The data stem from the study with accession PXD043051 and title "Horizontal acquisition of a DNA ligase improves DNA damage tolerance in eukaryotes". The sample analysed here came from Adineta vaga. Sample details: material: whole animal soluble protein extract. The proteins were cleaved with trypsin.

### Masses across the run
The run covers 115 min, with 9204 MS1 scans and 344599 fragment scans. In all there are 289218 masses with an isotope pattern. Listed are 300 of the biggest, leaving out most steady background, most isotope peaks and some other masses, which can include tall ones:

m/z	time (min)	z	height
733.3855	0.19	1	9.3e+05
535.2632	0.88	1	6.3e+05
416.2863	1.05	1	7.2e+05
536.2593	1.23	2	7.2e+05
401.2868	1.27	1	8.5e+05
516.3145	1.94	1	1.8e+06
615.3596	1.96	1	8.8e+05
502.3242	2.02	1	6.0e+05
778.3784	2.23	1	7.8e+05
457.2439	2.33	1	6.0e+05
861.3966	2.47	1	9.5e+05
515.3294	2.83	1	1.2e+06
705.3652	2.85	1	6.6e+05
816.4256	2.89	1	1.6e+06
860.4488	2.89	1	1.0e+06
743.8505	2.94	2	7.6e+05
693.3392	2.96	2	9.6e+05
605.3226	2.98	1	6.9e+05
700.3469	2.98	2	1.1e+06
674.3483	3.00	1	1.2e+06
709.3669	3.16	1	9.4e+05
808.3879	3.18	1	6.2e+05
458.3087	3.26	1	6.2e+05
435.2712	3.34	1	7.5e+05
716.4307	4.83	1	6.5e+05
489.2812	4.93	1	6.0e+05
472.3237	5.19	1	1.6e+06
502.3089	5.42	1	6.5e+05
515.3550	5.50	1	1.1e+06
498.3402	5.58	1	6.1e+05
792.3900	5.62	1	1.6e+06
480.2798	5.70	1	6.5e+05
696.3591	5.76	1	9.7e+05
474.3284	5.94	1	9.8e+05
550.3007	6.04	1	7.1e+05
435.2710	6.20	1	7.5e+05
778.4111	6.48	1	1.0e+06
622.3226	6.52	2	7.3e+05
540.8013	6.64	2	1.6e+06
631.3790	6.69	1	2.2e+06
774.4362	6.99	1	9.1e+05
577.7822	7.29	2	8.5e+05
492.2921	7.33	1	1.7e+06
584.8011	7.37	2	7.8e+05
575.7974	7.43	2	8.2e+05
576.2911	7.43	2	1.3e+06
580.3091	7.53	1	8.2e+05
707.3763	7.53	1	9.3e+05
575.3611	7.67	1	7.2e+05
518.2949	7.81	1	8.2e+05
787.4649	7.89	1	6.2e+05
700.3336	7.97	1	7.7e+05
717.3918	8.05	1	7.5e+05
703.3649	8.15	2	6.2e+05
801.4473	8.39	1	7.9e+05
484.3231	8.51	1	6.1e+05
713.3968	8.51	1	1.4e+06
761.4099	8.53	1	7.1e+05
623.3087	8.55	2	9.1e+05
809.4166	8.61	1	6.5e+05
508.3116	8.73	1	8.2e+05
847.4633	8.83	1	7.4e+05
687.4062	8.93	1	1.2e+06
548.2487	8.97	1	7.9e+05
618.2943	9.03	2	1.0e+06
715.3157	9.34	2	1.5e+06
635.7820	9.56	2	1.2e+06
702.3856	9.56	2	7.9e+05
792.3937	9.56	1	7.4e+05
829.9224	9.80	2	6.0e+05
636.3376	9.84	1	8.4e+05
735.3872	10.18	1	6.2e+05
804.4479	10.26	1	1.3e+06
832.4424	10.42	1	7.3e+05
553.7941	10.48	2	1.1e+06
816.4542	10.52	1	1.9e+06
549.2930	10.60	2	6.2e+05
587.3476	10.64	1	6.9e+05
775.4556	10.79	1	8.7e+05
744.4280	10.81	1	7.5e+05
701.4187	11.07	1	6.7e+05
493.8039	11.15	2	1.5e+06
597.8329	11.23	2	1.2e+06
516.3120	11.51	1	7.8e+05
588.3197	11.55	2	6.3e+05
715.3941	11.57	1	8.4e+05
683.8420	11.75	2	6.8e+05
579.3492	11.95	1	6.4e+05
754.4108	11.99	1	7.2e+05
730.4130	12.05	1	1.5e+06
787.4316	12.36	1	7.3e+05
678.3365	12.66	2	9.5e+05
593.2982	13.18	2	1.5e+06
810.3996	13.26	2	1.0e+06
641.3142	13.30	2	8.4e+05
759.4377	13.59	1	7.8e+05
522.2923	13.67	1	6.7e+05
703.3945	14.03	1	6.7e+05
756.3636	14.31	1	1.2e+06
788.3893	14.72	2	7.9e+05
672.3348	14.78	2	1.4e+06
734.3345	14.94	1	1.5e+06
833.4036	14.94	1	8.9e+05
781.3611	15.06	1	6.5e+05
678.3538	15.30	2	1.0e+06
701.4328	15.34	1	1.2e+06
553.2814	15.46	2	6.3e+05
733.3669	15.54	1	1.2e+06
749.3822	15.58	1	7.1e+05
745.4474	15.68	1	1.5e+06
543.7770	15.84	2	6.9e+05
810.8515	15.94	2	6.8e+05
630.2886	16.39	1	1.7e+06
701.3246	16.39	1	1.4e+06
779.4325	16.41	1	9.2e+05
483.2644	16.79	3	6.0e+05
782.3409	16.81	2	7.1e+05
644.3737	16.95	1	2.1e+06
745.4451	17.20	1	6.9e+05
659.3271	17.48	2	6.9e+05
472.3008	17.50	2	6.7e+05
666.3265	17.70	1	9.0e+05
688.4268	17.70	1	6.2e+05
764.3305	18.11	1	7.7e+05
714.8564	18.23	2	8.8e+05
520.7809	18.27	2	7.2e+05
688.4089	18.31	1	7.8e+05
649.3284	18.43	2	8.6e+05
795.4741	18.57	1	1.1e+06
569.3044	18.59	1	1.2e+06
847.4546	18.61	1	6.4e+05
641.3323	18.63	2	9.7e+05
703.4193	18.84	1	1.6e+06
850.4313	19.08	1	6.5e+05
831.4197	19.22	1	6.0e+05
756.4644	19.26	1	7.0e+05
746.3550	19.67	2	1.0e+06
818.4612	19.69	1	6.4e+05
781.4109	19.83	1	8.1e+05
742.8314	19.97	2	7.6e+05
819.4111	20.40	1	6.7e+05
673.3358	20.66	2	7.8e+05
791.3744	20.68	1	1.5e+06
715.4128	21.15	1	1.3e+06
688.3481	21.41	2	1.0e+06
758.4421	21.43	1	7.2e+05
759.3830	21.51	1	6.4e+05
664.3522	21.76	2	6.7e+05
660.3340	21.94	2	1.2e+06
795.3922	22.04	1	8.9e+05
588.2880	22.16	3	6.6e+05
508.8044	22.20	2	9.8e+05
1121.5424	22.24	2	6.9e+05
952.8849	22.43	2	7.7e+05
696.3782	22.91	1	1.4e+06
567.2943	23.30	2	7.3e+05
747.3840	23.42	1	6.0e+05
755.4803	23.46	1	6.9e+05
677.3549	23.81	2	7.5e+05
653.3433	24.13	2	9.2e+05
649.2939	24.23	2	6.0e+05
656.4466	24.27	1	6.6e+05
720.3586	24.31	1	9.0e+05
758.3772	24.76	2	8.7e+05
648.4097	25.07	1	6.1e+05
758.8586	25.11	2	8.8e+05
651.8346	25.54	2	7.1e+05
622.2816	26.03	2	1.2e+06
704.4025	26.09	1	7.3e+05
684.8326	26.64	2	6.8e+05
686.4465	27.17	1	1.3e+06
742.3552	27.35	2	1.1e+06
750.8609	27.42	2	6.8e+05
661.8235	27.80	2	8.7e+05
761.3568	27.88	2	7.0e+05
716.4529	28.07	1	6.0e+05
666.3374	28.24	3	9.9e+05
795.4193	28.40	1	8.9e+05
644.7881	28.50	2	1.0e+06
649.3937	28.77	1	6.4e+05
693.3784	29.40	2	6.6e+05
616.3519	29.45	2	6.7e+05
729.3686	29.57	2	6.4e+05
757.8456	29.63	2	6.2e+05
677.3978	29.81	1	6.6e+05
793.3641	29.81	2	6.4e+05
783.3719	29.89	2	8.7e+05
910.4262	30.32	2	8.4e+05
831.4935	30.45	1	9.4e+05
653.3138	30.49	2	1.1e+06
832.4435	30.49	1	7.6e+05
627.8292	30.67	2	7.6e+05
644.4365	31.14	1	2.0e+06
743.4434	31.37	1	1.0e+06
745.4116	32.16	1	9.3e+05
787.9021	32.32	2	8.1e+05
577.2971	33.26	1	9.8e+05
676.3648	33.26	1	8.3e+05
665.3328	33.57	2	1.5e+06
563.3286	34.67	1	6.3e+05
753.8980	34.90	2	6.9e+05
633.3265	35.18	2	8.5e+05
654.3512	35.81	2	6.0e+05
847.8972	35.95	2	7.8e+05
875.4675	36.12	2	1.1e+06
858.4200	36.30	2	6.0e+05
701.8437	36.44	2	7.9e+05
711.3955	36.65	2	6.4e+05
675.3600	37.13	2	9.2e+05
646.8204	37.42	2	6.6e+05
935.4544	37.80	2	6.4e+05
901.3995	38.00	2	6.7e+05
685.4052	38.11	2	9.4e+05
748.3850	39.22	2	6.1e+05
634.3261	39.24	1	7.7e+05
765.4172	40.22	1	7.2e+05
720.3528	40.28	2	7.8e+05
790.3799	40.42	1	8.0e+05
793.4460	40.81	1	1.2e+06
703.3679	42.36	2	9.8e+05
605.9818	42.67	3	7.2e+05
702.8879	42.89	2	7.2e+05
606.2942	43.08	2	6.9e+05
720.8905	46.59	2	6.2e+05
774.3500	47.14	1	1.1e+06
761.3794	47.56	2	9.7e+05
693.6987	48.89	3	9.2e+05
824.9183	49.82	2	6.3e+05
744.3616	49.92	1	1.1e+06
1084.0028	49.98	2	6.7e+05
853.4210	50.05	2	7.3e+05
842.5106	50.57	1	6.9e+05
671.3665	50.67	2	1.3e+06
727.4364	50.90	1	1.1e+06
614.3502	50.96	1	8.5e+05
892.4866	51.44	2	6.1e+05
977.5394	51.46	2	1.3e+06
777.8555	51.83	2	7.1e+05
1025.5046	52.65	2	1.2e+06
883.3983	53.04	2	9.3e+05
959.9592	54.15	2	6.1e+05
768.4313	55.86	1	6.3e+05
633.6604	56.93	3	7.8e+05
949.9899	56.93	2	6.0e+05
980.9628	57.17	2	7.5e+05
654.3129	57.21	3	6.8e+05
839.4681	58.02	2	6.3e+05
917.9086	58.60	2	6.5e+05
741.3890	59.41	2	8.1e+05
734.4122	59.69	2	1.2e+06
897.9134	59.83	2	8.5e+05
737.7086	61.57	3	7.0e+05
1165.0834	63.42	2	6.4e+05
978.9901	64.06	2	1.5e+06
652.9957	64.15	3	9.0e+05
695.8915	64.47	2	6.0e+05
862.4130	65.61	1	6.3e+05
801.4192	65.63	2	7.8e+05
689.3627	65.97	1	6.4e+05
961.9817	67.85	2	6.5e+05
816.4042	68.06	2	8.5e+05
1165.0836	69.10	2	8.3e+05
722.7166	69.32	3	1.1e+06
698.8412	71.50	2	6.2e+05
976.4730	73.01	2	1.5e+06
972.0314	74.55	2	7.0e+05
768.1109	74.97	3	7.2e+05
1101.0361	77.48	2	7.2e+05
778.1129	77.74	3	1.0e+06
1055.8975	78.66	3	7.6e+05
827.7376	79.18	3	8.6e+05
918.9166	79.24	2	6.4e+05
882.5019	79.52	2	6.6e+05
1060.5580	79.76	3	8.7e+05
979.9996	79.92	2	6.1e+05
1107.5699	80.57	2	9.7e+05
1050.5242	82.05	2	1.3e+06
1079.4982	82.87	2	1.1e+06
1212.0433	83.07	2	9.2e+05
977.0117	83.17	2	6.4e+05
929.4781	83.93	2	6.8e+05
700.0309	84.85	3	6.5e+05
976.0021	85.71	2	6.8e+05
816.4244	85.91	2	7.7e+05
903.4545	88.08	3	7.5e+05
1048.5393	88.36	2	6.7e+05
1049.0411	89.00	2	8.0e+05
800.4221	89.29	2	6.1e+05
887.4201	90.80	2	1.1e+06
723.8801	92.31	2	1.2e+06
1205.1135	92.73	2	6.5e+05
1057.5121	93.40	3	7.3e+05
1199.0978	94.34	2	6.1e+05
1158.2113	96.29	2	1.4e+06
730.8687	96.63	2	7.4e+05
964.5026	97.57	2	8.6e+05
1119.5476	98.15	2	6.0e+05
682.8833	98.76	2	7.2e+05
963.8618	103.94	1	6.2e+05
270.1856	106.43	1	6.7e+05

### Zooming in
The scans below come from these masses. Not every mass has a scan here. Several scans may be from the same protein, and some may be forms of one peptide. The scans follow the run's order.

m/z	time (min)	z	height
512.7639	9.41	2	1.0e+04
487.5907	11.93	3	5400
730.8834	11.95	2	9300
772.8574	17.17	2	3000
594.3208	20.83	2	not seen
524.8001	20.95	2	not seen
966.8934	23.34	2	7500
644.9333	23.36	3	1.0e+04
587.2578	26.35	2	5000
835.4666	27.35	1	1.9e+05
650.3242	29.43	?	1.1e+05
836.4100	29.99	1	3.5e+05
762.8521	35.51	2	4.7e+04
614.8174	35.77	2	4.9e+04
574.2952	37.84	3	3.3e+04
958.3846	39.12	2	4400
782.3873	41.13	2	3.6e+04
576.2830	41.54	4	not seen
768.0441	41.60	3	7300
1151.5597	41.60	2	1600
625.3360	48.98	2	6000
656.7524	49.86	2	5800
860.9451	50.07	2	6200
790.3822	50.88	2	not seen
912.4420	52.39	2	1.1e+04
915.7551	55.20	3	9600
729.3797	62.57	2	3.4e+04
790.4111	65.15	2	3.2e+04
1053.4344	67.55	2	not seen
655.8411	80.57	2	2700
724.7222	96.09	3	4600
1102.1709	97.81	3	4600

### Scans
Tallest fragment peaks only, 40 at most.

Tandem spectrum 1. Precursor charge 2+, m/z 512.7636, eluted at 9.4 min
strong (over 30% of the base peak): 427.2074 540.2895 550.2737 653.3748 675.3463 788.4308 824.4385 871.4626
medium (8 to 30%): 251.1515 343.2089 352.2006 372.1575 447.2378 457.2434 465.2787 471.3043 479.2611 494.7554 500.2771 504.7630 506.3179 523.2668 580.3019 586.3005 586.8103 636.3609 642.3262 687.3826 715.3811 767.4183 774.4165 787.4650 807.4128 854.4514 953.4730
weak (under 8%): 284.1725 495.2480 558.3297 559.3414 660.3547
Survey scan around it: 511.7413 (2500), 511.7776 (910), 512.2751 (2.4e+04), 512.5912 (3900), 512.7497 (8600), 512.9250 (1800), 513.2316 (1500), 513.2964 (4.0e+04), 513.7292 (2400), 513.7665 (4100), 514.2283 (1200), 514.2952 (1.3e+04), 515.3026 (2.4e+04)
What each peak is: 251.1515 -> internal-LH | 372.1575 -> b4 | 427.2074 -> y3 | 479.2611 -> internal-LLHD | 523.2668 -> y4-NH3 | 540.2895 -> y4 | 653.3748 -> y5 | 767.4183 -> y6 | 807.4128 -> y7-NH3 | 824.4385 -> y7 | 953.4730 -> y8
Suggested sequence: AEGNLLHDR (0.99)
Source protein: Ribosome biogenesis protein NOP53 (EDS130_LOCUS19950, A0A814NYD6, Adineta ricciae)

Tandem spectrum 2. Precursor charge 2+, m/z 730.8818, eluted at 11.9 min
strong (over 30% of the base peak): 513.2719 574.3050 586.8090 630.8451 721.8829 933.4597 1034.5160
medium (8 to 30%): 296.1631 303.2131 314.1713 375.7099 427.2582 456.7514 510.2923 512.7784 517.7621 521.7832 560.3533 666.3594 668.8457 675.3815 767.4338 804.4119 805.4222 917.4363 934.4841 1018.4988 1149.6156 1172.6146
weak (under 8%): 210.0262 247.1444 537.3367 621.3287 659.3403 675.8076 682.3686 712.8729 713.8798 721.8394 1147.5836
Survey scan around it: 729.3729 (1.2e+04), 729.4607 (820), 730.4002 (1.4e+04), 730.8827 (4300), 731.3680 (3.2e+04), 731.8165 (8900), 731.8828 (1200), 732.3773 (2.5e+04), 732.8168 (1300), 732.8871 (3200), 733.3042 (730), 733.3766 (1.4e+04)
What each peak is: 296.1631 -> b3-H2O | 303.2131 -> y2 | 314.1713 -> b3 | 427.2582 -> b4 | 517.7621 -> y8^2+ | 560.3533 -> y4 | 574.3050 -> y9^2+ | 630.8451 -> y10^2+ | 666.3594 -> y11^2+ | 675.3815 -> y5 | 721.8829 -> precursor-H2O^2+ | 804.4119 -> y6 | 1034.5160 -> y8 | 1147.5836 -> y9
Suggested sequence: EALLSE[Methyl]EDKEKR (0.35); EALLSEE[Methyl]DKEKR (0.05)
The site of the modification is ambiguous.
Source protein: Tetratricopeptide repeat protein 1-like protein (XAT740_LOCUS52054, A0A816DAI1, Adineta ricciae), if the peptide is right

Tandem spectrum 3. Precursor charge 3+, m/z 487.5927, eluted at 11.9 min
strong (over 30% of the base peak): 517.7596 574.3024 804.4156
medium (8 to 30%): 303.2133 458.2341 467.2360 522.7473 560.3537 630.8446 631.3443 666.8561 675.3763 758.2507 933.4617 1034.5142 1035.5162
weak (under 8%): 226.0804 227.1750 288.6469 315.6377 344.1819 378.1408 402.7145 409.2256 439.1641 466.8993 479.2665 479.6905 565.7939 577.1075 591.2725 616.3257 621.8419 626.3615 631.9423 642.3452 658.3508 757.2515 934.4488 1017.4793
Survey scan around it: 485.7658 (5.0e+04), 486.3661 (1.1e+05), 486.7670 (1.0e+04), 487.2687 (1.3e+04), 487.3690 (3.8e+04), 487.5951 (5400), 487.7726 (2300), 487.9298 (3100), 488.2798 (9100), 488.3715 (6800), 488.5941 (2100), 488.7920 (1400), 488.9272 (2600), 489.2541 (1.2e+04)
What each peak is: no assignments
Suggested sequence: unknown

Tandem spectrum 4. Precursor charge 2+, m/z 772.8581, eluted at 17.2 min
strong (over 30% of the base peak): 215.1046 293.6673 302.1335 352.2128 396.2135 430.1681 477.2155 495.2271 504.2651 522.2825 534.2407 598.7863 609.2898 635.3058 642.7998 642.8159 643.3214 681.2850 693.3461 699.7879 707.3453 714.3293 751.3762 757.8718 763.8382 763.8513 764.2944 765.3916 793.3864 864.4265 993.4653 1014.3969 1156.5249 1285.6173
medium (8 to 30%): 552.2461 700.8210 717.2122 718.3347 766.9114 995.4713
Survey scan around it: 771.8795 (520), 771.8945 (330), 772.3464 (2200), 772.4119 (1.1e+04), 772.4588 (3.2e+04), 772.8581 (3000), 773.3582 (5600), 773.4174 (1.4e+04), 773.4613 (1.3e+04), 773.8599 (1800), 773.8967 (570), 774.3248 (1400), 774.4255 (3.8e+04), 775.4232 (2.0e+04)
What each peak is: 477.2155 -> y4-H2O | 495.2271 -> y4 | 534.2407 -> b4-H2O | 552.2461 -> b4 | 642.8159 -> y11^2+ | 643.3214 -> y11^2+ M+1 | 681.2850 -> b5 | 707.3453 -> y12^2+ | 763.8513 -> precursor-H2O^2+ | 793.3864 -> y7 | 864.4265 -> y8 | 993.4653 -> y9 | 1156.5249 -> y10
Suggested sequence: MEKYEAAVQSC[Carbamidomethyl]TK (0.99)
Source protein: Tetratricopeptide repeat protein 1-like protein (XAT740_LOCUS52054, A0A816DAI1, Adineta ricciae)

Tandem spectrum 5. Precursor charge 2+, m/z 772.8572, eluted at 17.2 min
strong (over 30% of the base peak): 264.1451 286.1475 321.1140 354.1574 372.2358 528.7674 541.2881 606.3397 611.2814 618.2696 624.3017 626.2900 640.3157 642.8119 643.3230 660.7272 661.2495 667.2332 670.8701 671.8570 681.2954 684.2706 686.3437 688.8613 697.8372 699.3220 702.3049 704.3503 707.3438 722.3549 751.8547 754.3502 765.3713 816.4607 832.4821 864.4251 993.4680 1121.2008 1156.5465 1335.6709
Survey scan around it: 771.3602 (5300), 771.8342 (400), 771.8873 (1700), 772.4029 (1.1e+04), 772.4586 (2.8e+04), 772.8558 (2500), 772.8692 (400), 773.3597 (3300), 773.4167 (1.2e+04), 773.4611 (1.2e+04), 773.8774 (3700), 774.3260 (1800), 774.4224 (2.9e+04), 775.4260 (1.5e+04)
Same precursor as scan 4 and at about the same time. Shared peaks include scan 4's b5, y8, y9, y10, y11^2+ and y12^2+.
What each peak is: 642.8119 -> y11^2+ | 681.2954 -> b5 | 704.3503 -> y6-H2O | 707.3438 -> y12^2+ | 722.3549 -> y6 | 864.4251 -> y8 | 993.4680 -> y9 | 1156.5465 -> y10
Suggested sequence: MEKYEAAVQSC[Carbamidomethyl]TK (0.99)
Source protein: Tetratricopeptide repeat protein 1-like protein (XAT740_LOCUS52054, A0A816DAI1, Adineta ricciae)

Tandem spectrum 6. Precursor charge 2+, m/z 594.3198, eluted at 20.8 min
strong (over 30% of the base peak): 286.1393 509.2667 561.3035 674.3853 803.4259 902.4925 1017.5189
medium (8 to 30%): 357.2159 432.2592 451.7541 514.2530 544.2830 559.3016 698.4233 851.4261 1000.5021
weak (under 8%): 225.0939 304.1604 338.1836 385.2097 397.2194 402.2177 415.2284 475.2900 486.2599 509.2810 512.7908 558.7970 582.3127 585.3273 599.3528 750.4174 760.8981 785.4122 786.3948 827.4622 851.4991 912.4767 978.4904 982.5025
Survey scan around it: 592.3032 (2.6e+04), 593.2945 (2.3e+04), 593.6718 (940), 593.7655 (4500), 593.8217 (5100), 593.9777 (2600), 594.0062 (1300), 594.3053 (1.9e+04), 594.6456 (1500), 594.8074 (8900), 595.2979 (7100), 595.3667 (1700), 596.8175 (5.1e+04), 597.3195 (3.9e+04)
What each peak is: 286.1393 -> b3 | 304.1604 -> y2 | 357.2159 -> a4 | 385.2097 -> b4 | 402.2177 -> y6^2+ | 415.2284 -> y3-NH3 | 432.2592 -> y3 | 451.7541 -> y7^2+ | 486.2599 -> a5 | 509.2667 -> y8^2+ | 514.2530 -> b5 | 544.2830 -> y4-NH3 | 558.7970 -> y9^2+ | 561.3035 -> y4 | 674.3853 -> y5 | 785.4122 -> y6-H2O | 786.3948 -> y6-NH3 | 803.4259 -> y6 | 902.4925 -> y7 | 1000.5021 -> y8-NH3 | 1017.5189 -> y8
Suggested sequence: AVDVELEKER (0.99)
Source protein: Ribosome biogenesis protein NOP53 (EDS130_LOCUS19950, A0A814NYD6, Adineta ricciae)

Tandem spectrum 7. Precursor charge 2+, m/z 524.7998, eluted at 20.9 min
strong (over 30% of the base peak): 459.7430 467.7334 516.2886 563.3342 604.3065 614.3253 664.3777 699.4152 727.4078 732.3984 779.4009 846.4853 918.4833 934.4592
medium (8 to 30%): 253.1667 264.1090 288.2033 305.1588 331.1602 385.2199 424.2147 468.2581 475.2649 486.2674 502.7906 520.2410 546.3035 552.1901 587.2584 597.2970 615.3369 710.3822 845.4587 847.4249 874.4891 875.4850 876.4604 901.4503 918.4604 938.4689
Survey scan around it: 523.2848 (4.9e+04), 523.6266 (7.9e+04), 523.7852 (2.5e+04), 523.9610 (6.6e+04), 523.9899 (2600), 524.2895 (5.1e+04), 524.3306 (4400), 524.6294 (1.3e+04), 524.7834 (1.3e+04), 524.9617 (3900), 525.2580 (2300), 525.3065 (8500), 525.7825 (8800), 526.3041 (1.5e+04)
What each peak is: 253.1667 -> b2-NH3 | 305.1588 -> y2-NH3 | 385.2199 -> b3 | 459.7430 -> y7-NH3^2+ | 468.2581 -> y7^2+ | 486.2674 -> b4 | 516.2886 -> precursor-NH3^2+ | 546.3035 -> y4-NH3 | 563.3342 -> y4 | 597.2970 -> b5-NH3 | 614.3253 -> b5 | 664.3777 -> y5 | 699.4152 -> a6 | 710.3822 -> b6-NH3 | 727.4078 -> b6 | 779.4009 -> y6 | 846.4853 -> a7 | 874.4891 -> b7 | 918.4833 -> y7-NH3
Suggested sequence: IRDTQLFR (0.99)
Source protein: Ribosome biogenesis protein NOP53 (EDS130_LOCUS19950, A0A814NYD6, Adineta ricciae)

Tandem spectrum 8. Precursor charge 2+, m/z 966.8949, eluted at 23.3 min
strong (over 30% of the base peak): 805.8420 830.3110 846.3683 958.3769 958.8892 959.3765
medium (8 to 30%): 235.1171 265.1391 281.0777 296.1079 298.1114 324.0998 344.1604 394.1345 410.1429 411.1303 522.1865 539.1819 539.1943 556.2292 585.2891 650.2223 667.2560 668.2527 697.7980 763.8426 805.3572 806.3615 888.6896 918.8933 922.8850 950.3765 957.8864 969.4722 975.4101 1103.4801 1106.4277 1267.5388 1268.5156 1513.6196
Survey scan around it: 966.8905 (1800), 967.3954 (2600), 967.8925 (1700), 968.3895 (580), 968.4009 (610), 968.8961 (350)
What each peak is: 296.1079 -> a2 | 324.0998 -> b2 | 411.1303 -> b3 | 539.1943 -> b4 | 585.2891 -> y4 | 650.2223 -> b5-NH3 | 667.2560 -> b5 | 697.7980 -> y10^2+ | 805.3572 -> y12^2+ | 830.3110 -> b6 | 846.3683 -> y6 | 957.8864 -> precursor-H2O^2+ | 958.3769 -> b7 | 959.3765 -> b7 M+1 | 975.4101 -> y7 | 1103.4801 -> y8
Suggested sequence: C[Carbamidomethyl]YSQQYQEC[Carbamidomethyl]TC[Carbamidomethyl]LHR (0.99)
Source protein: Uncharacterized protein (EDS130_LOCUS28864, A0A815BD44, Adineta ricciae)

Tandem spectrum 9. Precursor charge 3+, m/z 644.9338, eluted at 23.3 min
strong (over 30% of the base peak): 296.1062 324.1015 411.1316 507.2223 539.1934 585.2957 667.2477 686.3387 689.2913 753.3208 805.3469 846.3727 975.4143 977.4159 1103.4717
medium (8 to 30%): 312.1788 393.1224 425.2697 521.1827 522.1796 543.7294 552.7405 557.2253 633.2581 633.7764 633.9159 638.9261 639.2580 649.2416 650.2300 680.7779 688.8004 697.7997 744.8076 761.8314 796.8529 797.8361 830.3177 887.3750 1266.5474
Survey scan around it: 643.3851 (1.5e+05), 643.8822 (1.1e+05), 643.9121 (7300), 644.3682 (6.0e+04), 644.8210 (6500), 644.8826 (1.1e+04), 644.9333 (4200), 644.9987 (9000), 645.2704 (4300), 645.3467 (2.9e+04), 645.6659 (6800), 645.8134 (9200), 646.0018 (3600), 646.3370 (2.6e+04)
The same neutral mass as scan 8, at another charge and at about the same time. Recurring here: scan 8's b5, b6, y4, y6, y7, y8, y10^2+ and y12^2+.
What each peak is: 296.1062 -> a2 | 312.1788 -> y2 | 324.1015 -> b2 | 393.1224 -> b3-H2O | 411.1316 -> b3 | 425.2697 -> y3 | 507.2223 -> internal-YSQQ | 521.1827 -> b4-H2O | 539.1934 -> b4 | 543.7294 -> y8-NH3^2+ | 585.2957 -> y4 | 633.7764 -> y9^2+ | 638.9261 -> precursor-H2O^3+ | 639.2580 -> precursor-NH3^3+ | 649.2416 -> b5-H2O | 650.2300 -> b5-NH3 | 667.2477 -> b5 | 686.3387 -> y5 | 688.8004 -> y10-H2O^2+ | 689.2913 -> y10-NH3^2+ | 697.7997 -> y10^2+ | 753.3208 -> y11-NH3^2+ | 761.8314 -> y11^2+ | 805.3469 -> y12^2+ | 830.3177 -> b6 | 846.3727 -> y6 | 975.4143 -> y7 | 1103.4717 -> y8 | 1266.5474 -> y9
Suggested sequence: C[Carbamidomethyl]YSQQYQEC[Carbamidomethyl]TC[Carbamidomethyl]LHR (0.99)
Source protein: Uncharacterized protein (EDS130_LOCUS28864, A0A815BD44, Adineta ricciae)

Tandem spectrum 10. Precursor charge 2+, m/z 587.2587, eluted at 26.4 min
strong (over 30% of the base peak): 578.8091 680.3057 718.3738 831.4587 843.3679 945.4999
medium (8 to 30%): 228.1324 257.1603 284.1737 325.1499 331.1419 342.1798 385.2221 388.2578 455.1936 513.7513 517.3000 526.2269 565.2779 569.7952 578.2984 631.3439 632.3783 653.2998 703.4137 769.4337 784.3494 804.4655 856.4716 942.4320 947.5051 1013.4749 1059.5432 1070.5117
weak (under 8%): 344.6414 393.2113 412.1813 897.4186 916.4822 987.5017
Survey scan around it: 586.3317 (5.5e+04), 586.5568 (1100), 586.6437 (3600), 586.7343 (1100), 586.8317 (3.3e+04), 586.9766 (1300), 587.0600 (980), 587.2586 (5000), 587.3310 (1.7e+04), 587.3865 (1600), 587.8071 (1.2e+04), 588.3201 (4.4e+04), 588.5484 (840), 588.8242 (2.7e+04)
What each peak is: 331.1419 -> b3 | 565.2779 -> y5 | 680.3057 -> y6 | 843.3679 -> y7 | 942.4320 -> y8 | 1013.4749 -> y9
Suggested sequence: C[Carbamidomethyl]AVYDSMATR (0.99)
Source protein: Uncharacterized protein (EDS130_LOCUS28864, A0A815BD44, Adineta ricciae)

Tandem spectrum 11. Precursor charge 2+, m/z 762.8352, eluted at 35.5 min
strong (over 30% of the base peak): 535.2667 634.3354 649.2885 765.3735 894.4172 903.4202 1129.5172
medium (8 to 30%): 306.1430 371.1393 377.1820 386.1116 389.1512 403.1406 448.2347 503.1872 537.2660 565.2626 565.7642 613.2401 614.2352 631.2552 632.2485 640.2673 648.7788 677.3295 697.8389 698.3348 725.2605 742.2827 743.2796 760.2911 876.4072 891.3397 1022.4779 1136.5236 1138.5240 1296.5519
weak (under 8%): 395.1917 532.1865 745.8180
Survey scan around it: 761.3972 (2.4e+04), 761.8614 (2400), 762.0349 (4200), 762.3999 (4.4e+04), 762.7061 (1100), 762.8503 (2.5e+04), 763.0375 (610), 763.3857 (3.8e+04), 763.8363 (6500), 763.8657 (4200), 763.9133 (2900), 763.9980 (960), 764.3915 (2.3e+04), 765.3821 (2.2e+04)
What each peak is: 371.1393 -> b3-H2O | 389.1512 -> b3 | 403.1406 -> internal-C[Carbamidomethyl]NQ | 448.2347 -> y3 | 503.1872 -> b4 | 532.1865 -> internal-C[Carbamidomethyl]NQE | 535.2667 -> y4 | 613.2401 -> b5-H2O | 631.2552 -> b5 | 634.3354 -> y5 | 640.2673 -> y10-NH3^2+ | 648.7788 -> y10^2+ | 742.2827 -> b6-H2O | 760.2911 -> b6 | 765.3735 -> y6 | 876.4072 -> y7-H2O | 891.3397 -> b7 | 894.4172 -> y7 | 1022.4779 -> y8 | 1136.5236 -> y9 | 1296.5519 -> y10
Suggested sequence: EVC[Carbamidomethyl]NQEMVSC[Carbamidomethyl]LR (0.99)
Source protein: Uncharacterized protein (EDS130_LOCUS28864, A0A815BD44, Adineta ricciae)

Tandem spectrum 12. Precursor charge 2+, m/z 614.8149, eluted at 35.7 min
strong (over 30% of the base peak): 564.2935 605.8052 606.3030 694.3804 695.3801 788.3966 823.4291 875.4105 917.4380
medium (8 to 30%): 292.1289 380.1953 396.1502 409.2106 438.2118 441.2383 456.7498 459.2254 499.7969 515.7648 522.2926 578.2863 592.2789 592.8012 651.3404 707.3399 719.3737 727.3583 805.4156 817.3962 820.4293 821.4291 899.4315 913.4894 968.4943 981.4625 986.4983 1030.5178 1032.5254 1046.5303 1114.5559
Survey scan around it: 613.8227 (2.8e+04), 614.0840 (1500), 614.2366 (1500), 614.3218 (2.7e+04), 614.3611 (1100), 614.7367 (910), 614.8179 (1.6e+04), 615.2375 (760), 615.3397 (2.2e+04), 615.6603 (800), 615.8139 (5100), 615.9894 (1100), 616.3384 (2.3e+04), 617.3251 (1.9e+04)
What each peak is: 380.1953 -> internal-IEH | 409.2106 -> y3 | 441.2383 -> b4 | 459.2254 -> y7^2+ | 515.7648 -> y8^2+ | 522.2926 -> y4 | 564.2935 -> y9^2+ | 578.2863 -> b5 | 605.8052 -> precursor-H2O^2+ | 606.3030 -> precursor-NH3^2+ | 651.3404 -> y5 | 707.3399 -> b6 | 719.3737 -> internal-PIEHEL | 788.3966 -> y6 | 820.4293 -> b7 | 899.4315 -> y7-H2O | 917.4380 -> y7 | 1030.5178 -> y8
Suggested sequence: TPIEHELFDK (0.99)
Source protein: ApaG domain-containing protein (IZO911_LOCUS26941, A0A814UCR6, Adineta steineri)

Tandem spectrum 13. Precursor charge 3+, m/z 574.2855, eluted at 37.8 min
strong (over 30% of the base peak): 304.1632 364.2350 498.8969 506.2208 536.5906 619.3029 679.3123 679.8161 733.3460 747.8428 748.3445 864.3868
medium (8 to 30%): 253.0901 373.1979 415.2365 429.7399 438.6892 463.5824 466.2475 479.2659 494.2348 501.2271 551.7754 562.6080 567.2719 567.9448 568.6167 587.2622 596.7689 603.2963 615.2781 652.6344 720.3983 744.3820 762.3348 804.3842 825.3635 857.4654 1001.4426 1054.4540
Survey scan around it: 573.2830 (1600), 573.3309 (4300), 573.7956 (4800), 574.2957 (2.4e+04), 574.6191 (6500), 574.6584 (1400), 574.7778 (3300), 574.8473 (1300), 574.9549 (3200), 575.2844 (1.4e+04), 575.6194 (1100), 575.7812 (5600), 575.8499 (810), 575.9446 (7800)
What each peak is: 498.8969 -> y12^3+ | 536.5906 -> y13^3+ | 568.6167 -> precursor-NH3^3+ | 619.3029 -> y5 | 733.3460 -> y6 | 744.3820 -> b6 | 747.8428 -> y12^2+ | 748.3445 -> y12^2+ M+1 | 804.3842 -> y13^2+ | 857.4654 -> b7 | 864.3868 -> y7
Suggested sequence: LIQYEPIMNEVD[Methyl]DK (0.15); LIQYEPIMNEVDD[Methyl]K (0.15); LIQYEPIMNE[Methyl]VDDK (0.10)
The site of the modification is ambiguous.
Source protein: RRM domain-containing protein (IZO911_LOCUS21631, A0A814MA59, Adineta steineri), if the peptide is right

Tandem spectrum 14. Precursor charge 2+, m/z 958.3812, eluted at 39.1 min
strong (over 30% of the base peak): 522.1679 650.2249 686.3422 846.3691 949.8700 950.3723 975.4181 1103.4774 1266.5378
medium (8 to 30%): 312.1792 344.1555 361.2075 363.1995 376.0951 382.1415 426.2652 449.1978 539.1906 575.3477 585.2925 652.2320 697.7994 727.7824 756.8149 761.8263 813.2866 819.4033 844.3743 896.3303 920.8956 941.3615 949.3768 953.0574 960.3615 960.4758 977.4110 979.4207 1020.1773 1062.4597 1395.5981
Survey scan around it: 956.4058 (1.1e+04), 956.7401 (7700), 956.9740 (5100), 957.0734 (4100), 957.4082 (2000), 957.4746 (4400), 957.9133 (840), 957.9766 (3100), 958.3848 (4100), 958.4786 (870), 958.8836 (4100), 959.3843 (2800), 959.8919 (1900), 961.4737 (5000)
Against scan 8, this peptide measures about 17.03 Da lighter. Recurring here: that scan's y4, y6, y7, y8 and y10^2+. Shifted by that mass: that scan's b4 to 522.1679, b5 to 650.2249, b6 to 813.2866, b7 to 941.3615.
What each peak is: 312.1792 -> y2 | 344.1555 -> internal-SQQ | 376.0951 -> b3-H2O | 522.1679 -> b4 | 585.2925 -> y4 | 650.2249 -> b5 | 686.3422 -> y5 | 697.7994 -> y10^2+ | 761.8263 -> y11^2+ | 813.2866 -> b6 | 846.3691 -> y6 | 941.3615 -> b7 | 949.3768 -> precursor-H2O^2+ | 949.8700 -> precursor-NH3^2+ | 950.3723 -> precursor-NH3^2+ M+1 | 975.4181 -> y7 | 1103.4774 -> y8 | 1266.5378 -> y9
Suggested sequence: C[Pyro-carbamidomethyl]YSQQYQEC[Carbamidomethyl]TC[Carbamidomethyl]LHR (0.70)
Source protein: Uncharacterized protein (EDS130_LOCUS28864, A0A815BD44, Adineta ricciae), if the peptide is right

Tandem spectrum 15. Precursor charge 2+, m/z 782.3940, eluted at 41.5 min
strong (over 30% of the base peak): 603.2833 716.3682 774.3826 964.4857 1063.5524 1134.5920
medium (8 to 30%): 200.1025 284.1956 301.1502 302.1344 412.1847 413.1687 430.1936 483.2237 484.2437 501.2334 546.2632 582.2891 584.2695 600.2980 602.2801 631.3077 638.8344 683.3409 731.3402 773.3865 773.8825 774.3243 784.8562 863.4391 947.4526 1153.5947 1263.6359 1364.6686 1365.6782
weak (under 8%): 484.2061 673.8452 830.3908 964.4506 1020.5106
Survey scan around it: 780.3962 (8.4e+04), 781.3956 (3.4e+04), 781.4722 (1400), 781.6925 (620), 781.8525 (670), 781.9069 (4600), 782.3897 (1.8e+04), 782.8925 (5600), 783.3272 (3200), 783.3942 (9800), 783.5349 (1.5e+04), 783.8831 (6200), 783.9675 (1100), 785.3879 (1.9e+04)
What each peak is: 200.1025 -> b2 | 301.1502 -> b3 | 302.1344 -> internal-TEA | 412.1847 -> b4-H2O | 413.1687 -> b4-NH3 | 430.1936 -> b4 | 483.2237 -> b5-H2O | 484.2061 -> b5-NH3 | 501.2334 -> b5 | 546.2632 -> y4 | 582.2891 -> b6-H2O | 600.2980 -> b6 | 603.2833 -> y5 | 673.8452 -> y12-H2O^2+ | 683.3409 -> b7-H2O | 716.3682 -> y6 | 773.3865 -> precursor-H2O^2+ | 773.8825 -> precursor-NH3^2+ | 774.3826 -> precursor-NH3^2+ M+1 | 863.4391 -> y7 | 947.4526 -> y8-NH3 | 964.4857 -> y8 | 1063.5524 -> y9 | 1134.5920 -> y10 | 1263.6359 -> y11 | 1364.6686 -> y12 | 1365.6782 -> y12 M+1
Suggested sequence: AQTEAVTFLGNQER (0.99)
Source protein: ApaG domain-containing protein (IZO911_LOCUS26941, A0A814UCR6, Adineta steineri)

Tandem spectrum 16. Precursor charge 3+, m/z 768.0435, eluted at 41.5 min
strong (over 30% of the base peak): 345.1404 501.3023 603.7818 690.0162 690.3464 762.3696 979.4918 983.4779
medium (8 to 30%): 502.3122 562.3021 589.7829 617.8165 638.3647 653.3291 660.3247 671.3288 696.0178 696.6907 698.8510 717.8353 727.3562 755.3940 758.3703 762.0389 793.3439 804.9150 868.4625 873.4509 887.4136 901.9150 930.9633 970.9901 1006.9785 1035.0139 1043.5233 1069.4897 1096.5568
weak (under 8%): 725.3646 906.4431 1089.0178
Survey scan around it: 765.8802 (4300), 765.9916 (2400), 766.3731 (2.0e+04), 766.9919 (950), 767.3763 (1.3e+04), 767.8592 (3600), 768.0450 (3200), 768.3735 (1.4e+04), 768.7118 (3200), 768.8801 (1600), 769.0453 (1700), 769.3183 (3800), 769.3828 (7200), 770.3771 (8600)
What each peak is: 345.1404 -> b3 | 501.3023 -> y5 | 562.3021 -> internal-PDHVL | 603.7818 -> b10^2+ | 638.3647 -> y6 | 653.3291 -> y17^3+ | 660.3247 -> b11^2+ | 690.3464 -> y12-NH3^2+ | 696.0178 -> y18^3+ | 698.8510 -> y12^2+ | 717.8353 -> b12^2+ | 725.3646 -> internal-PDHVLY | 755.3940 -> y13^2+ | 762.0389 -> precursor-H2O^3+ | 762.3696 -> precursor-NH3^3+ | 793.3439 -> b7 | 804.9150 -> y14^2+ | 868.4625 -> y8 | 873.4509 -> y15^2+ | 906.4431 -> b8 | 930.9633 -> y16^2+ | 970.9901 -> y17-NH3^2+ | 979.4918 -> y17^2+ | 983.4779 -> y9 | 1035.0139 -> y18-NH3^2+ | 1043.5233 -> y18^2+ | 1069.4897 -> b9 | 1096.5568 -> y10
Suggested sequence: SEQPDHVLYHIDTEHPLGSK (0.99)
Source protein: Ribosome biogenesis protein NOP53 (EDS130_LOCUS19950, A0A814NYD6, Adineta ricciae)

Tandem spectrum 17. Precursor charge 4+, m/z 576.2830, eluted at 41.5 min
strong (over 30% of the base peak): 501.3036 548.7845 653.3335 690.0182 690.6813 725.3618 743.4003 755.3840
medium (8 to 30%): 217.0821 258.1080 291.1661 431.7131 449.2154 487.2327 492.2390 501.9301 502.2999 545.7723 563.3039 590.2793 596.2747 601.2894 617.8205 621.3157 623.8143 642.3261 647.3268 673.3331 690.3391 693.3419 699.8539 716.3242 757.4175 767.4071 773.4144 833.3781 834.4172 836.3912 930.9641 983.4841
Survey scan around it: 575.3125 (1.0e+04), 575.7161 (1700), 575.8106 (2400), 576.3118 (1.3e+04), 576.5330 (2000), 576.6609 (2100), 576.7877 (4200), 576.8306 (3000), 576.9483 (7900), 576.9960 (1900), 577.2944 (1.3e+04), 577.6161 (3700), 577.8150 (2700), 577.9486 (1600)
Same neutral mass as scan 16, in a different charge state and at about the same time. The peaks in common include that scan's y5, y9, y13^2+, y16^2+ and y17^3+.
What each peak is: 217.0821 -> b2 | 291.1661 -> y3 | 449.2154 -> internal-PDHV | 492.2390 -> y9^2+ | 501.3036 -> y5 | 548.7845 -> y10^2+ | 653.3335 -> y17^3+ | 690.3391 -> b18^3+ | 725.3618 -> internal-PDHVLY | 755.3840 -> y13^2+ | 767.4071 -> y7 | 930.9641 -> y16^2+ | 983.4841 -> y9
Suggested sequence: SEQPDHVLYHIDTEHPLGSK (0.99)
Source protein: Ribosome biogenesis protein NOP53 (EDS130_LOCUS19950, A0A814NYD6, Adineta ricciae)

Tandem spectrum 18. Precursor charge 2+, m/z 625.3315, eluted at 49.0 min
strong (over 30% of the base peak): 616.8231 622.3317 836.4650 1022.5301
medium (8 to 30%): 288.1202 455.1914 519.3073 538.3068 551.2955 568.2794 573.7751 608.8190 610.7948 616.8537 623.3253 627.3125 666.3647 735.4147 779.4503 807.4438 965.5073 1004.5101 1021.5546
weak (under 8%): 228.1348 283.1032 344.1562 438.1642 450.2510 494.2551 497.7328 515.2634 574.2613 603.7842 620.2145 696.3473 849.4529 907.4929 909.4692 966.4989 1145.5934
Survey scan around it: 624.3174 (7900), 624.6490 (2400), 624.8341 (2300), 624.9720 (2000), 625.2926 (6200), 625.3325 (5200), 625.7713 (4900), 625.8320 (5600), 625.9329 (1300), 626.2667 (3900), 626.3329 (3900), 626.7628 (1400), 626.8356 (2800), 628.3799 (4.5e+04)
What each peak is: 228.1348 -> b2 | 288.1202 -> internal-GET | 450.2510 -> y3 | 551.2955 -> y4 | 616.8231 -> precursor-NH3^2+ | 622.3317 -> y5 | 735.4147 -> y6 | 836.4650 -> y7 | 965.5073 -> y8 | 1004.5101 -> y9-H2O | 1022.5301 -> y9
Suggested sequence: NLGETLATFQR (0.99)
Source protein: WD repeat-containing protein 79 (EDS130_LOCUS31402, A0A815F8H8, Adineta ricciae)

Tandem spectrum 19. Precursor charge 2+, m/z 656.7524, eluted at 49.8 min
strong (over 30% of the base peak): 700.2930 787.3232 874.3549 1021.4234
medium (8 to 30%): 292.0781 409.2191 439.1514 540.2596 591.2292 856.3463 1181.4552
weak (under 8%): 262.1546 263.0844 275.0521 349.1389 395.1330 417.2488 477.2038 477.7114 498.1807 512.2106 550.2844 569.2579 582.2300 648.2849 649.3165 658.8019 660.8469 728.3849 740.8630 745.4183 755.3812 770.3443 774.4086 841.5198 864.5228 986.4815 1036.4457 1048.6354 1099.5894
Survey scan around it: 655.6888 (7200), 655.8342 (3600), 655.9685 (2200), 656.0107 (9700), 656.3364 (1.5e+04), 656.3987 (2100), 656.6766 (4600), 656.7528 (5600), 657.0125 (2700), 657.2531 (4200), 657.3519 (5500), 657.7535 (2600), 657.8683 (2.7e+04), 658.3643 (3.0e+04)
What each peak is: 262.1546 -> y2 | 292.0781 -> b2 | 409.2191 -> y3 | 439.1514 -> b3 | 540.2596 -> y4 | 582.2300 -> y9-H2O^2+ | 591.2292 -> y9^2+ | 700.2930 -> y5 | 787.3232 -> y6 | 856.3463 -> y7-H2O | 874.3549 -> y7 | 1021.4234 -> y8 | 1181.4552 -> y9
Suggested sequence: MC[Carbamidomethyl]FSSC[Carbamidomethyl]MFSR (0.99)
Source protein: a variant or close relative of Uncharacterized protein (EDS130_LOCUS28864, A0A815BD44, Adineta ricciae)

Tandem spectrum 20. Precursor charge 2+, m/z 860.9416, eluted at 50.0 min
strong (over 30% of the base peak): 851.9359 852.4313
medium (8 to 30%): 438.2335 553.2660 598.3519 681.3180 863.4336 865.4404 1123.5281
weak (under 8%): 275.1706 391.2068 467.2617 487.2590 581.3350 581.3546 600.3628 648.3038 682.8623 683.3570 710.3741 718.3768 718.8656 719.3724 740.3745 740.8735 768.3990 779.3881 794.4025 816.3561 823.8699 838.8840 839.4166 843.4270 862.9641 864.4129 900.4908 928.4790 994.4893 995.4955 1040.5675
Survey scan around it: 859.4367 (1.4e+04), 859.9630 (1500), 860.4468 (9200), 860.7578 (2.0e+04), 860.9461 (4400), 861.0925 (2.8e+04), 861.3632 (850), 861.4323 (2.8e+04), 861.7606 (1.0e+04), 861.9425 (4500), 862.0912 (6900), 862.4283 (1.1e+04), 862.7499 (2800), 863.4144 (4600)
What each peak is: 275.1706 -> y2 | 438.2335 -> y3 | 467.2617 -> b4-H2O | 553.2660 -> y4 | 581.3350 -> b5-NH3 | 598.3519 -> b5 | 681.3180 -> y5 | 682.8623 -> y11^2+ | 710.3741 -> b6-NH3 | 740.3745 -> y12^2+ | 740.8735 -> y12^2+ M+1 | 779.3881 -> b13-NH3^2+ | 794.4025 -> y6 | 839.4166 -> b7-NH3 | 851.9359 -> precursor-H2O^2+ | 852.4313 -> precursor-NH3^2+ | 865.4404 -> y7 | 994.4893 -> y8 | 1040.5675 -> b9 | 1123.5281 -> y9
Suggested sequence: QIDKLEEALQDYQK (0.99)
Source protein: Tetratricopeptide repeat protein 1-like protein (XAT740_LOCUS52054, A0A816DAI1, Adineta ricciae)

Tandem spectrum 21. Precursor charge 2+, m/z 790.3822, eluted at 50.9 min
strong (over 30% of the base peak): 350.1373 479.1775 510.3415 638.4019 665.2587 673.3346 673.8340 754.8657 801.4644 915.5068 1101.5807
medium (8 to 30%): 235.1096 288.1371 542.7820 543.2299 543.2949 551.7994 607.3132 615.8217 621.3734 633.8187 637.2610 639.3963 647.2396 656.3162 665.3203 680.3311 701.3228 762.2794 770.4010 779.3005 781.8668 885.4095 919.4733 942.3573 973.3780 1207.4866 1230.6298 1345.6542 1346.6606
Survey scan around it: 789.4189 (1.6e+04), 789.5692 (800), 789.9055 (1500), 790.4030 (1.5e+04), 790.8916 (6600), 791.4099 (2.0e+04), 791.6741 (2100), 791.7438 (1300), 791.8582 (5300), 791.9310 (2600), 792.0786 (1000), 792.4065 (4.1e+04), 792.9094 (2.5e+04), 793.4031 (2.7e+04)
What each peak is: 235.1096 -> b2 | 350.1373 -> b3 | 479.1775 -> b4 | 510.3415 -> y4 | 542.7820 -> y8-NH3^2+ | 543.2299 -> internal-NYQH | 607.3132 -> y9-NH3^2+ | 615.8217 -> y9^2+ | 621.3734 -> y5-NH3 | 637.2610 -> a5 | 638.4019 -> y5 | 647.2396 -> b5-H2O | 665.2587 -> b5 | 673.3346 -> y10^2+ | 673.8340 -> y10^2+ M+1 | 754.8657 -> y11^2+ | 762.2794 -> b6-NH3 | 779.3005 -> b6 | 781.8668 -> precursor-NH3^2+ | 801.4644 -> y6 | 915.5068 -> y7 | 942.3573 -> b7 | 1101.5807 -> y8 | 1207.4866 -> b9 | 1230.6298 -> y9 | 1345.6542 -> y10 | 1346.6606 -> y10 M+1
Suggested sequence: AYDEWNYQHILK (0.99)
Source protein: Prolyl 4-hydroxylase alpha subunit domain-containing protein (XAT740_LOCUS39275, A0A815SPP5, Adineta ricciae)

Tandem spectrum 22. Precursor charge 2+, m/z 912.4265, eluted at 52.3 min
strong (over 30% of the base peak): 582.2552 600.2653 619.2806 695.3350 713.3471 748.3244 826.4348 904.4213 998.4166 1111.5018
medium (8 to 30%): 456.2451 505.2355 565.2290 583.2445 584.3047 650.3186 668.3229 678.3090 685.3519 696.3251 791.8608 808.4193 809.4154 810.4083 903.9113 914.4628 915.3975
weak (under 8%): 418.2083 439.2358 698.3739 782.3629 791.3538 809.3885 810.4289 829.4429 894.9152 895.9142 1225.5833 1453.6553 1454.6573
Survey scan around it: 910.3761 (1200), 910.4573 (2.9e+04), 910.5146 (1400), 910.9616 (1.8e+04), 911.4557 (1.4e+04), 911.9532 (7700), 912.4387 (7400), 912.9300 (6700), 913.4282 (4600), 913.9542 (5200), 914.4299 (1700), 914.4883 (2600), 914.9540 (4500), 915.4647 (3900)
What each peak is: 418.2083 -> y3 | 456.2451 -> internal-NDLL | 505.2355 -> y4 | 582.2552 -> b5-H2O | 583.2445 -> b5-NH3 | 600.2653 -> b5 | 619.2806 -> y5 | 685.3519 -> a6 | 695.3350 -> b6-H2O | 696.3251 -> b6-NH3 | 713.3471 -> b6 | 748.3244 -> y6 | 782.3629 -> y13-H2O^2+ | 791.3538 -> y13^2+ | 808.4193 -> b7-H2O | 809.4154 -> b7-NH3 | 826.4348 -> b7 | 903.9113 -> precursor-NH3^2+ | 998.4166 -> y8 | 1111.5018 -> y9 | 1453.6553 -> y12 | 1454.6573 -> y12 M+1
Suggested sequence: ELQNDLLSYENSQDR (0.99)
Source protein: Uncharacterized protein (EDS130_LOCUS6351, A0A813URH0, Adineta ricciae)

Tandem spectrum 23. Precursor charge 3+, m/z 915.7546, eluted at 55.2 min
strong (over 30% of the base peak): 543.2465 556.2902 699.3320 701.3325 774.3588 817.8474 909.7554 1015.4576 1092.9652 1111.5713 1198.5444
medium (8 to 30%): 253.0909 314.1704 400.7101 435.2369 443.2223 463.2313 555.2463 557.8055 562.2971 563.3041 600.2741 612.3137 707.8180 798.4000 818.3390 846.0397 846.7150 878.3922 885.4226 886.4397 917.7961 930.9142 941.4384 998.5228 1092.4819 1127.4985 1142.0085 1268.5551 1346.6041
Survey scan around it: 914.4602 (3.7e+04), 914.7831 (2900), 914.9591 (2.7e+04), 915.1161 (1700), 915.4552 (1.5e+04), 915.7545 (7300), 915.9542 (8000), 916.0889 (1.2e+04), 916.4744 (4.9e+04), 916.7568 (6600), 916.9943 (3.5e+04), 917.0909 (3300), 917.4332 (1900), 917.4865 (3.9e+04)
What each peak is: no assignments
Suggested sequence: no confident match

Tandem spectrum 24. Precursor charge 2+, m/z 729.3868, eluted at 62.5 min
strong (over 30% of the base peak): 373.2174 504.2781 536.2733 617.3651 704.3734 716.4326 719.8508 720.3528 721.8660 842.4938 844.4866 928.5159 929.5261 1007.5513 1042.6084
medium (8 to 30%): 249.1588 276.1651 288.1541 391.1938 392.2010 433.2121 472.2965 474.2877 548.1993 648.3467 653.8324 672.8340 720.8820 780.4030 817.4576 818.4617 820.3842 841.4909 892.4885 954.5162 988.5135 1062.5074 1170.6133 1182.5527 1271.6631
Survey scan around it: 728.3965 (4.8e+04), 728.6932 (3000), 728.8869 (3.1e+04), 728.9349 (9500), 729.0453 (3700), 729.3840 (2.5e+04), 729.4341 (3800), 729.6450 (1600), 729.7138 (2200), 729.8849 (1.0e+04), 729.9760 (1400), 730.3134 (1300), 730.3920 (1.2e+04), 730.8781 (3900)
What each peak is: 276.1651 -> y2 | 288.1541 -> b3 | 391.1938 -> y3 | 433.2121 -> b4-H2O | 504.2781 -> y4 | 617.3651 -> y5 | 716.4326 -> y6 | 844.4866 -> y7 | 1007.5513 -> y8 | 1170.6133 -> y9 | 1271.6631 -> y10
Suggested sequence: SVTYYQVLIDTR (0.99)
Source protein: a variant or close relative of ApaG domain-containing protein (IZO911_LOCUS26941, A0A814UCR6, Adineta steineri)

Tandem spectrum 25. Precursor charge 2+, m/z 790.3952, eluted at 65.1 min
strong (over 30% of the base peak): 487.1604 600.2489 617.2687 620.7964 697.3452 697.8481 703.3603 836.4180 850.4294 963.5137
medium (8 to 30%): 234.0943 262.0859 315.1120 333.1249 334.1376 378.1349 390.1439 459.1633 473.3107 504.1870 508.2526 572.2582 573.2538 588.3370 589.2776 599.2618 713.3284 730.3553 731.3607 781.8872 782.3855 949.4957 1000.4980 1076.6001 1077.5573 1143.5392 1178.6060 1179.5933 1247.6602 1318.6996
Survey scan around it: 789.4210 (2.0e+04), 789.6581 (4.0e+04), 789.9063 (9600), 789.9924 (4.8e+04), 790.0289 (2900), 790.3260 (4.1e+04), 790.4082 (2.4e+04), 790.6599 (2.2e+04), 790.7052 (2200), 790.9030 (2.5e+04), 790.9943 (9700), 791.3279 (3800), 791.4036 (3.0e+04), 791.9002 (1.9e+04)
What each peak is: 390.1439 -> b3 | 487.1604 -> b4-NH3 | 504.1870 -> b4 | 589.2776 -> a5 | 599.2618 -> b5-H2O | 600.2489 -> b5-NH3 | 617.2687 -> b5 | 713.3284 -> b6-NH3 | 730.3553 -> b6 | 781.8872 -> precursor-NH3^2+ | 782.3855 -> precursor-NH3^2+ M+1 | 850.4294 -> y7 | 963.5137 -> y8 | 1076.6001 -> y9
Suggested sequence: QNM[Oxidation]NILC[Carbamidomethyl]SIIETK (0.85)

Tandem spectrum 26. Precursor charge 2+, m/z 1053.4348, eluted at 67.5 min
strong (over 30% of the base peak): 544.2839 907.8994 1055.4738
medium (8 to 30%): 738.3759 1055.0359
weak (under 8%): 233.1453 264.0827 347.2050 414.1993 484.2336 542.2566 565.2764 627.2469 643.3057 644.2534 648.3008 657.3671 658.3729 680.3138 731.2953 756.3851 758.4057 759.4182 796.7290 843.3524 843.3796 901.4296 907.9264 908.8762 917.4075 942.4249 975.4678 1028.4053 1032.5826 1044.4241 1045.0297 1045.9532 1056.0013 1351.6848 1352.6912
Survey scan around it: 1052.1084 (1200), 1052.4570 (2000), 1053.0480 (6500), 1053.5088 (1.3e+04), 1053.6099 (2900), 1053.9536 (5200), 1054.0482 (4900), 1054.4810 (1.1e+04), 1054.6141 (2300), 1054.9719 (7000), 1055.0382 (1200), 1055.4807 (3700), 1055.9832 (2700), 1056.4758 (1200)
Relative to scan 10, this peptide measures about 932.35 Da heavier. Shared peaks include that scan's y5, y6, y7 and y8.
What each peak is: 264.0827 -> a2 | 347.2050 -> y3 | 414.1993 -> internal-PSASA | 565.2764 -> y5 | 644.2534 -> b6 | 680.3138 -> y6 | 731.2953 -> b7 | 843.3796 -> y7 | 907.8994 -> y17^2+ | 942.4249 -> y8 | 1044.4241 -> precursor-H2O^2+
Suggested sequence: C[Carbamidomethyl]MPPSASAMC[Carbamidomethyl]AVYDSMATR (0.90)
Source protein: Uncharacterized protein (EDS130_LOCUS28864, A0A815BD44, Adineta ricciae)

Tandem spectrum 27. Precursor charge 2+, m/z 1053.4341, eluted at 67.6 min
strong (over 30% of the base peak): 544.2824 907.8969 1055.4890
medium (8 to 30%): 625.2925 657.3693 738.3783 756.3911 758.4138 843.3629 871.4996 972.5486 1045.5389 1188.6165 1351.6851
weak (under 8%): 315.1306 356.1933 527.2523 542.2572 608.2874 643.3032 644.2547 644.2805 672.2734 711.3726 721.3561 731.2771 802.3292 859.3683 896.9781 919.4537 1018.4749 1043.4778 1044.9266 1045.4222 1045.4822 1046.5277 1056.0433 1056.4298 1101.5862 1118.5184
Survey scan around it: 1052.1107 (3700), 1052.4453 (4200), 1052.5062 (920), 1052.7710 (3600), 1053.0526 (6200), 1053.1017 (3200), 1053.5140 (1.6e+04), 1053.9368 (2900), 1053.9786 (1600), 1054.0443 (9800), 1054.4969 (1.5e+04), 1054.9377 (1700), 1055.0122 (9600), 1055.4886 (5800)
Same precursor as scan 26 and at about the same time. The peaks in common include scan 26's b6, y7 and y17^2+.
What each peak is: 644.2547 -> b6 | 731.2771 -> b7 | 802.3292 -> b8 | 843.3629 -> y7 | 859.3683 -> y16^2+ | 907.8969 -> y17^2+ | 1044.9266 -> precursor-NH3^2+ | 1045.4222 -> precursor-NH3^2+ M+1
Suggested sequence: C[Carbamidomethyl]MPPSASAMC[Carbamidomethyl]AVYDSMATR (0.90)
Source protein: Uncharacterized protein (EDS130_LOCUS28864, A0A815BD44, Adineta ricciae)

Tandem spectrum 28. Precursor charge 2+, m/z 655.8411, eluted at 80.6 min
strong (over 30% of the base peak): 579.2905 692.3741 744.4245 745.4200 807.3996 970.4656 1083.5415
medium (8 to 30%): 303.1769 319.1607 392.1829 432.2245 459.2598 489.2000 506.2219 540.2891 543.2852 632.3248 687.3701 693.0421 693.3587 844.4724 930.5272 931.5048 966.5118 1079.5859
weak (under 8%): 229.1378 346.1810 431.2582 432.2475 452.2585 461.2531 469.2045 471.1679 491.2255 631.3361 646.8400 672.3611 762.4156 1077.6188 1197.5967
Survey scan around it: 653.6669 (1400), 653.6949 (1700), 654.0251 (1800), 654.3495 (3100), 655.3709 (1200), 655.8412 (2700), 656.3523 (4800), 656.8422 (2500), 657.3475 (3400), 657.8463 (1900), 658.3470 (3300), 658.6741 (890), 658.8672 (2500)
What each peak is: 303.1769 -> y2 | 392.1829 -> internal-LYD | 432.2245 -> y3 | 506.2219 -> internal-NLYD | 579.2905 -> y4 | 646.8400 -> precursor-H2O^2+ | 692.3741 -> y5 | 807.3996 -> y6 | 970.4656 -> y7 | 1083.5415 -> y8 | 1197.5967 -> y9
Suggested sequence: INLYDLFEQR (0.99)
Source protein: Glucose-methanol-choline oxidoreductase N-terminal domain-containing protein (VCS650_LOCUS20153, A0A814PCT0, Adineta steineri)

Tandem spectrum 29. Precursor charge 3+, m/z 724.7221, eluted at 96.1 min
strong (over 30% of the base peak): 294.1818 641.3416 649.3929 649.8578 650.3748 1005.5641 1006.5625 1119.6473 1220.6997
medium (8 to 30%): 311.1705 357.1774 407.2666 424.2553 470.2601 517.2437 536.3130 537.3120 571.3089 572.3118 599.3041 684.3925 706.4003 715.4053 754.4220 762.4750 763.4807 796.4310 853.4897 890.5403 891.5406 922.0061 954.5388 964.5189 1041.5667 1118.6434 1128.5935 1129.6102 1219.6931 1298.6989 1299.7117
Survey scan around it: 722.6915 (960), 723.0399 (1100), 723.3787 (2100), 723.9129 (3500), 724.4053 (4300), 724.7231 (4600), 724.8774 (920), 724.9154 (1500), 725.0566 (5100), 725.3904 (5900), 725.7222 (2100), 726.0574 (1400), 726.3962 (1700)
What each peak is: 641.3416 -> y5 | 649.8578 -> y12^2+ | 706.4003 -> y13^2+ | 754.4220 -> y6 | 853.4897 -> y7 | 954.5388 -> y8 | 964.5189 -> y18^2+ | 1041.5667 -> y9 | 1128.5935 -> y10 | 1298.6989 -> y12 | 1299.7117 -> y12 M+1
Suggested sequence: MISMANLLGLSSTVIHSIER (0.90)
Source protein: Uncharacterized protein (EDS130_LOCUS6351, A0A813URH0, Adineta ricciae)

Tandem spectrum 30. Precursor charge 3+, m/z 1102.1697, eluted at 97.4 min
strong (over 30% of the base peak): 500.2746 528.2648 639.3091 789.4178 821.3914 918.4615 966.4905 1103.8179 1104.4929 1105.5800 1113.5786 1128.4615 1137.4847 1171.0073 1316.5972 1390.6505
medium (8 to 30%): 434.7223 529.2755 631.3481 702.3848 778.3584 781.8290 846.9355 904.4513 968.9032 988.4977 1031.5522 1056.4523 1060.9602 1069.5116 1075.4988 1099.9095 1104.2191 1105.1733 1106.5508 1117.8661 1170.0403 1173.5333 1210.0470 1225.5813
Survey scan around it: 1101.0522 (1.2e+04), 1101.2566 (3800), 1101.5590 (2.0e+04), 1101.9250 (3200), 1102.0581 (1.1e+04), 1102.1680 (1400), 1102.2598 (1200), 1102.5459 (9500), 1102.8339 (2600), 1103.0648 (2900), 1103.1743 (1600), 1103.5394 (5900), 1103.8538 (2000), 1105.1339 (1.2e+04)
What each peak is: no assignments
Suggested sequence: unidentified

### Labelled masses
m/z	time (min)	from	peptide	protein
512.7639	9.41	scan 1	AEGNLLHDR	Ribosome biogenesis protein NOP53 (A0A814NYD6)
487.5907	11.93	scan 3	unlabelled	-
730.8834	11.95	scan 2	EALLSE[Methyl]EDKEKR (only a guess)	Tetratricopeptide repeat protein 1-like protein (A0A816DAI1), if the peptide is right
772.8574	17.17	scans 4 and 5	MEKYEAAVQSC[Carbamidomethyl]TK	Tetratricopeptide repeat protein 1-like protein (A0A816DAI1)
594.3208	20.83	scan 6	AVDVELEKER	Ribosome biogenesis protein NOP53 (A0A814NYD6)
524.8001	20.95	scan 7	IRDTQLFR	Ribosome biogenesis protein NOP53 (A0A814NYD6)
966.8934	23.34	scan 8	C[Carbamidomethyl]YSQQYQEC[Carbamidomethyl]TC[Carbamidomethyl]LHR	Uncharacterized protein (A0A815BD44)
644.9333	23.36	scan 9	C[Carbamidomethyl]YSQQYQEC[Carbamidomethyl]TC[Carbamidomethyl]LHR	Uncharacterized protein (A0A815BD44)
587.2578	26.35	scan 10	C[Carbamidomethyl]AVYDSMATR	Uncharacterized protein (A0A815BD44)
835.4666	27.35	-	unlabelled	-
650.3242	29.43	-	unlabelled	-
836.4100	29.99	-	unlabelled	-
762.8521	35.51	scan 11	EVC[Carbamidomethyl]NQEMVSC[Carbamidomethyl]LR	Uncharacterized protein (A0A815BD44)
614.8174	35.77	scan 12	TPIEHELFDK	ApaG domain-containing protein (A0A814UCR6)
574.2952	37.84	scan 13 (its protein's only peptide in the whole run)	LIQYEPIMNEVD[Methyl]DK (only a guess)	RRM domain-containing protein (A0A814MA59), if the peptide is right (rests on one peptide)
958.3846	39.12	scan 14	C[Pyro-carbamidomethyl]YSQQYQEC[Carbamidomethyl]TC[Carbamidomethyl]LHR (uncertain)	Uncharacterized protein (A0A815BD44), if the peptide is right
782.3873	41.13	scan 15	AQTEAVTFLGNQER	ApaG domain-containing protein (A0A814UCR6)
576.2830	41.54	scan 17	SEQPDHVLYHIDTEHPLGSK	Ribosome biogenesis protein NOP53 (A0A814NYD6)
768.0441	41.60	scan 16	SEQPDHVLYHIDTEHPLGSK	Ribosome biogenesis protein NOP53 (A0A814NYD6)
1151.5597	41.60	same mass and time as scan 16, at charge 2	SEQPDHVLYHIDTEHPLGSK	Ribosome biogenesis protein NOP53 (A0A814NYD6)
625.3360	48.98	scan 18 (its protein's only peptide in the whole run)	NLGETLATFQR	WD repeat-containing protein 79 (A0A815F8H8) (rests on one peptide)
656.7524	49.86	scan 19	MC[Carbamidomethyl]FSSC[Carbamidomethyl]MFSR	a variant or close relative of Uncharacterized protein (A0A815BD44)
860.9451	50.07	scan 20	QIDKLEEALQDYQK	Tetratricopeptide repeat protein 1-like protein (A0A816DAI1)
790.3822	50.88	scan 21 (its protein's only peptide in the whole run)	AYDEWNYQHILK	Prolyl 4-hydroxylase alpha subunit domain-containing protein (A0A815SPP5) (rests on one peptide)
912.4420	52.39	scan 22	ELQNDLLSYENSQDR	Uncharacterized protein (A0A813URH0)
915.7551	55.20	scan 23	unlabelled	-
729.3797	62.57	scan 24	SVTYYQVLIDTR	a variant or close relative of ApaG domain-containing protein (A0A814UCR6)
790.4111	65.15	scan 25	QNM[Oxidation]NILC[Carbamidomethyl]SIIETK	-
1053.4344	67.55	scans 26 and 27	C[Carbamidomethyl]MPPSASAMC[Carbamidomethyl]AVYDSMATR	Uncharacterized protein (A0A815BD44)
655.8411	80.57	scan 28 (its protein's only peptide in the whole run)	INLYDLFEQR	Glucose-methanol-choline oxidoreductase N-terminal domain-containing protein (A0A814PCT0) (rests on one peptide)
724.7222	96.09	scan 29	MISMANLLGLSSTVIHSIER	Uncharacterized protein (A0A813URH0)
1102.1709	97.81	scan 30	unlabelled	-

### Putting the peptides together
- Scans 1, 6, 7, 16 and 17: 4 peptides of Ribosome biogenesis protein NOP53 (EDS130_LOCUS19950, A0A814NYD6, Adineta ricciae). These scans cover residues 43-62, 247-256, 345-352 and 416-424 of its 465 residues.
- Scans 4, 5 and 20: 2 peptides of Tetratricopeptide repeat protein 1-like protein (XAT740_LOCUS52054, A0A816DAI1, Adineta ricciae). These scans cover residues 171-183 and 204-217 of its 289 residues. Scan 2 may belong here too.
- Scans 8, 9, 10, 11, 19, 26 and 27: 5 peptides of Uncharacterized protein (EDS130_LOCUS28864, A0A815BD44, Adineta ricciae) or of its close relatives. Scan 14 may belong here too.
- Scans 12, 15 and 24: 3 peptides of ApaG domain-containing protein (IZO911_LOCUS26941, A0A814UCR6, Adineta steineri) or of its close relatives.
- Scans 22 and 29: 2 peptides of Uncharacterized protein (EDS130_LOCUS6351, A0A813URH0, Adineta ricciae). These scans cover residues 14-28 and 170-189 of its 485 residues.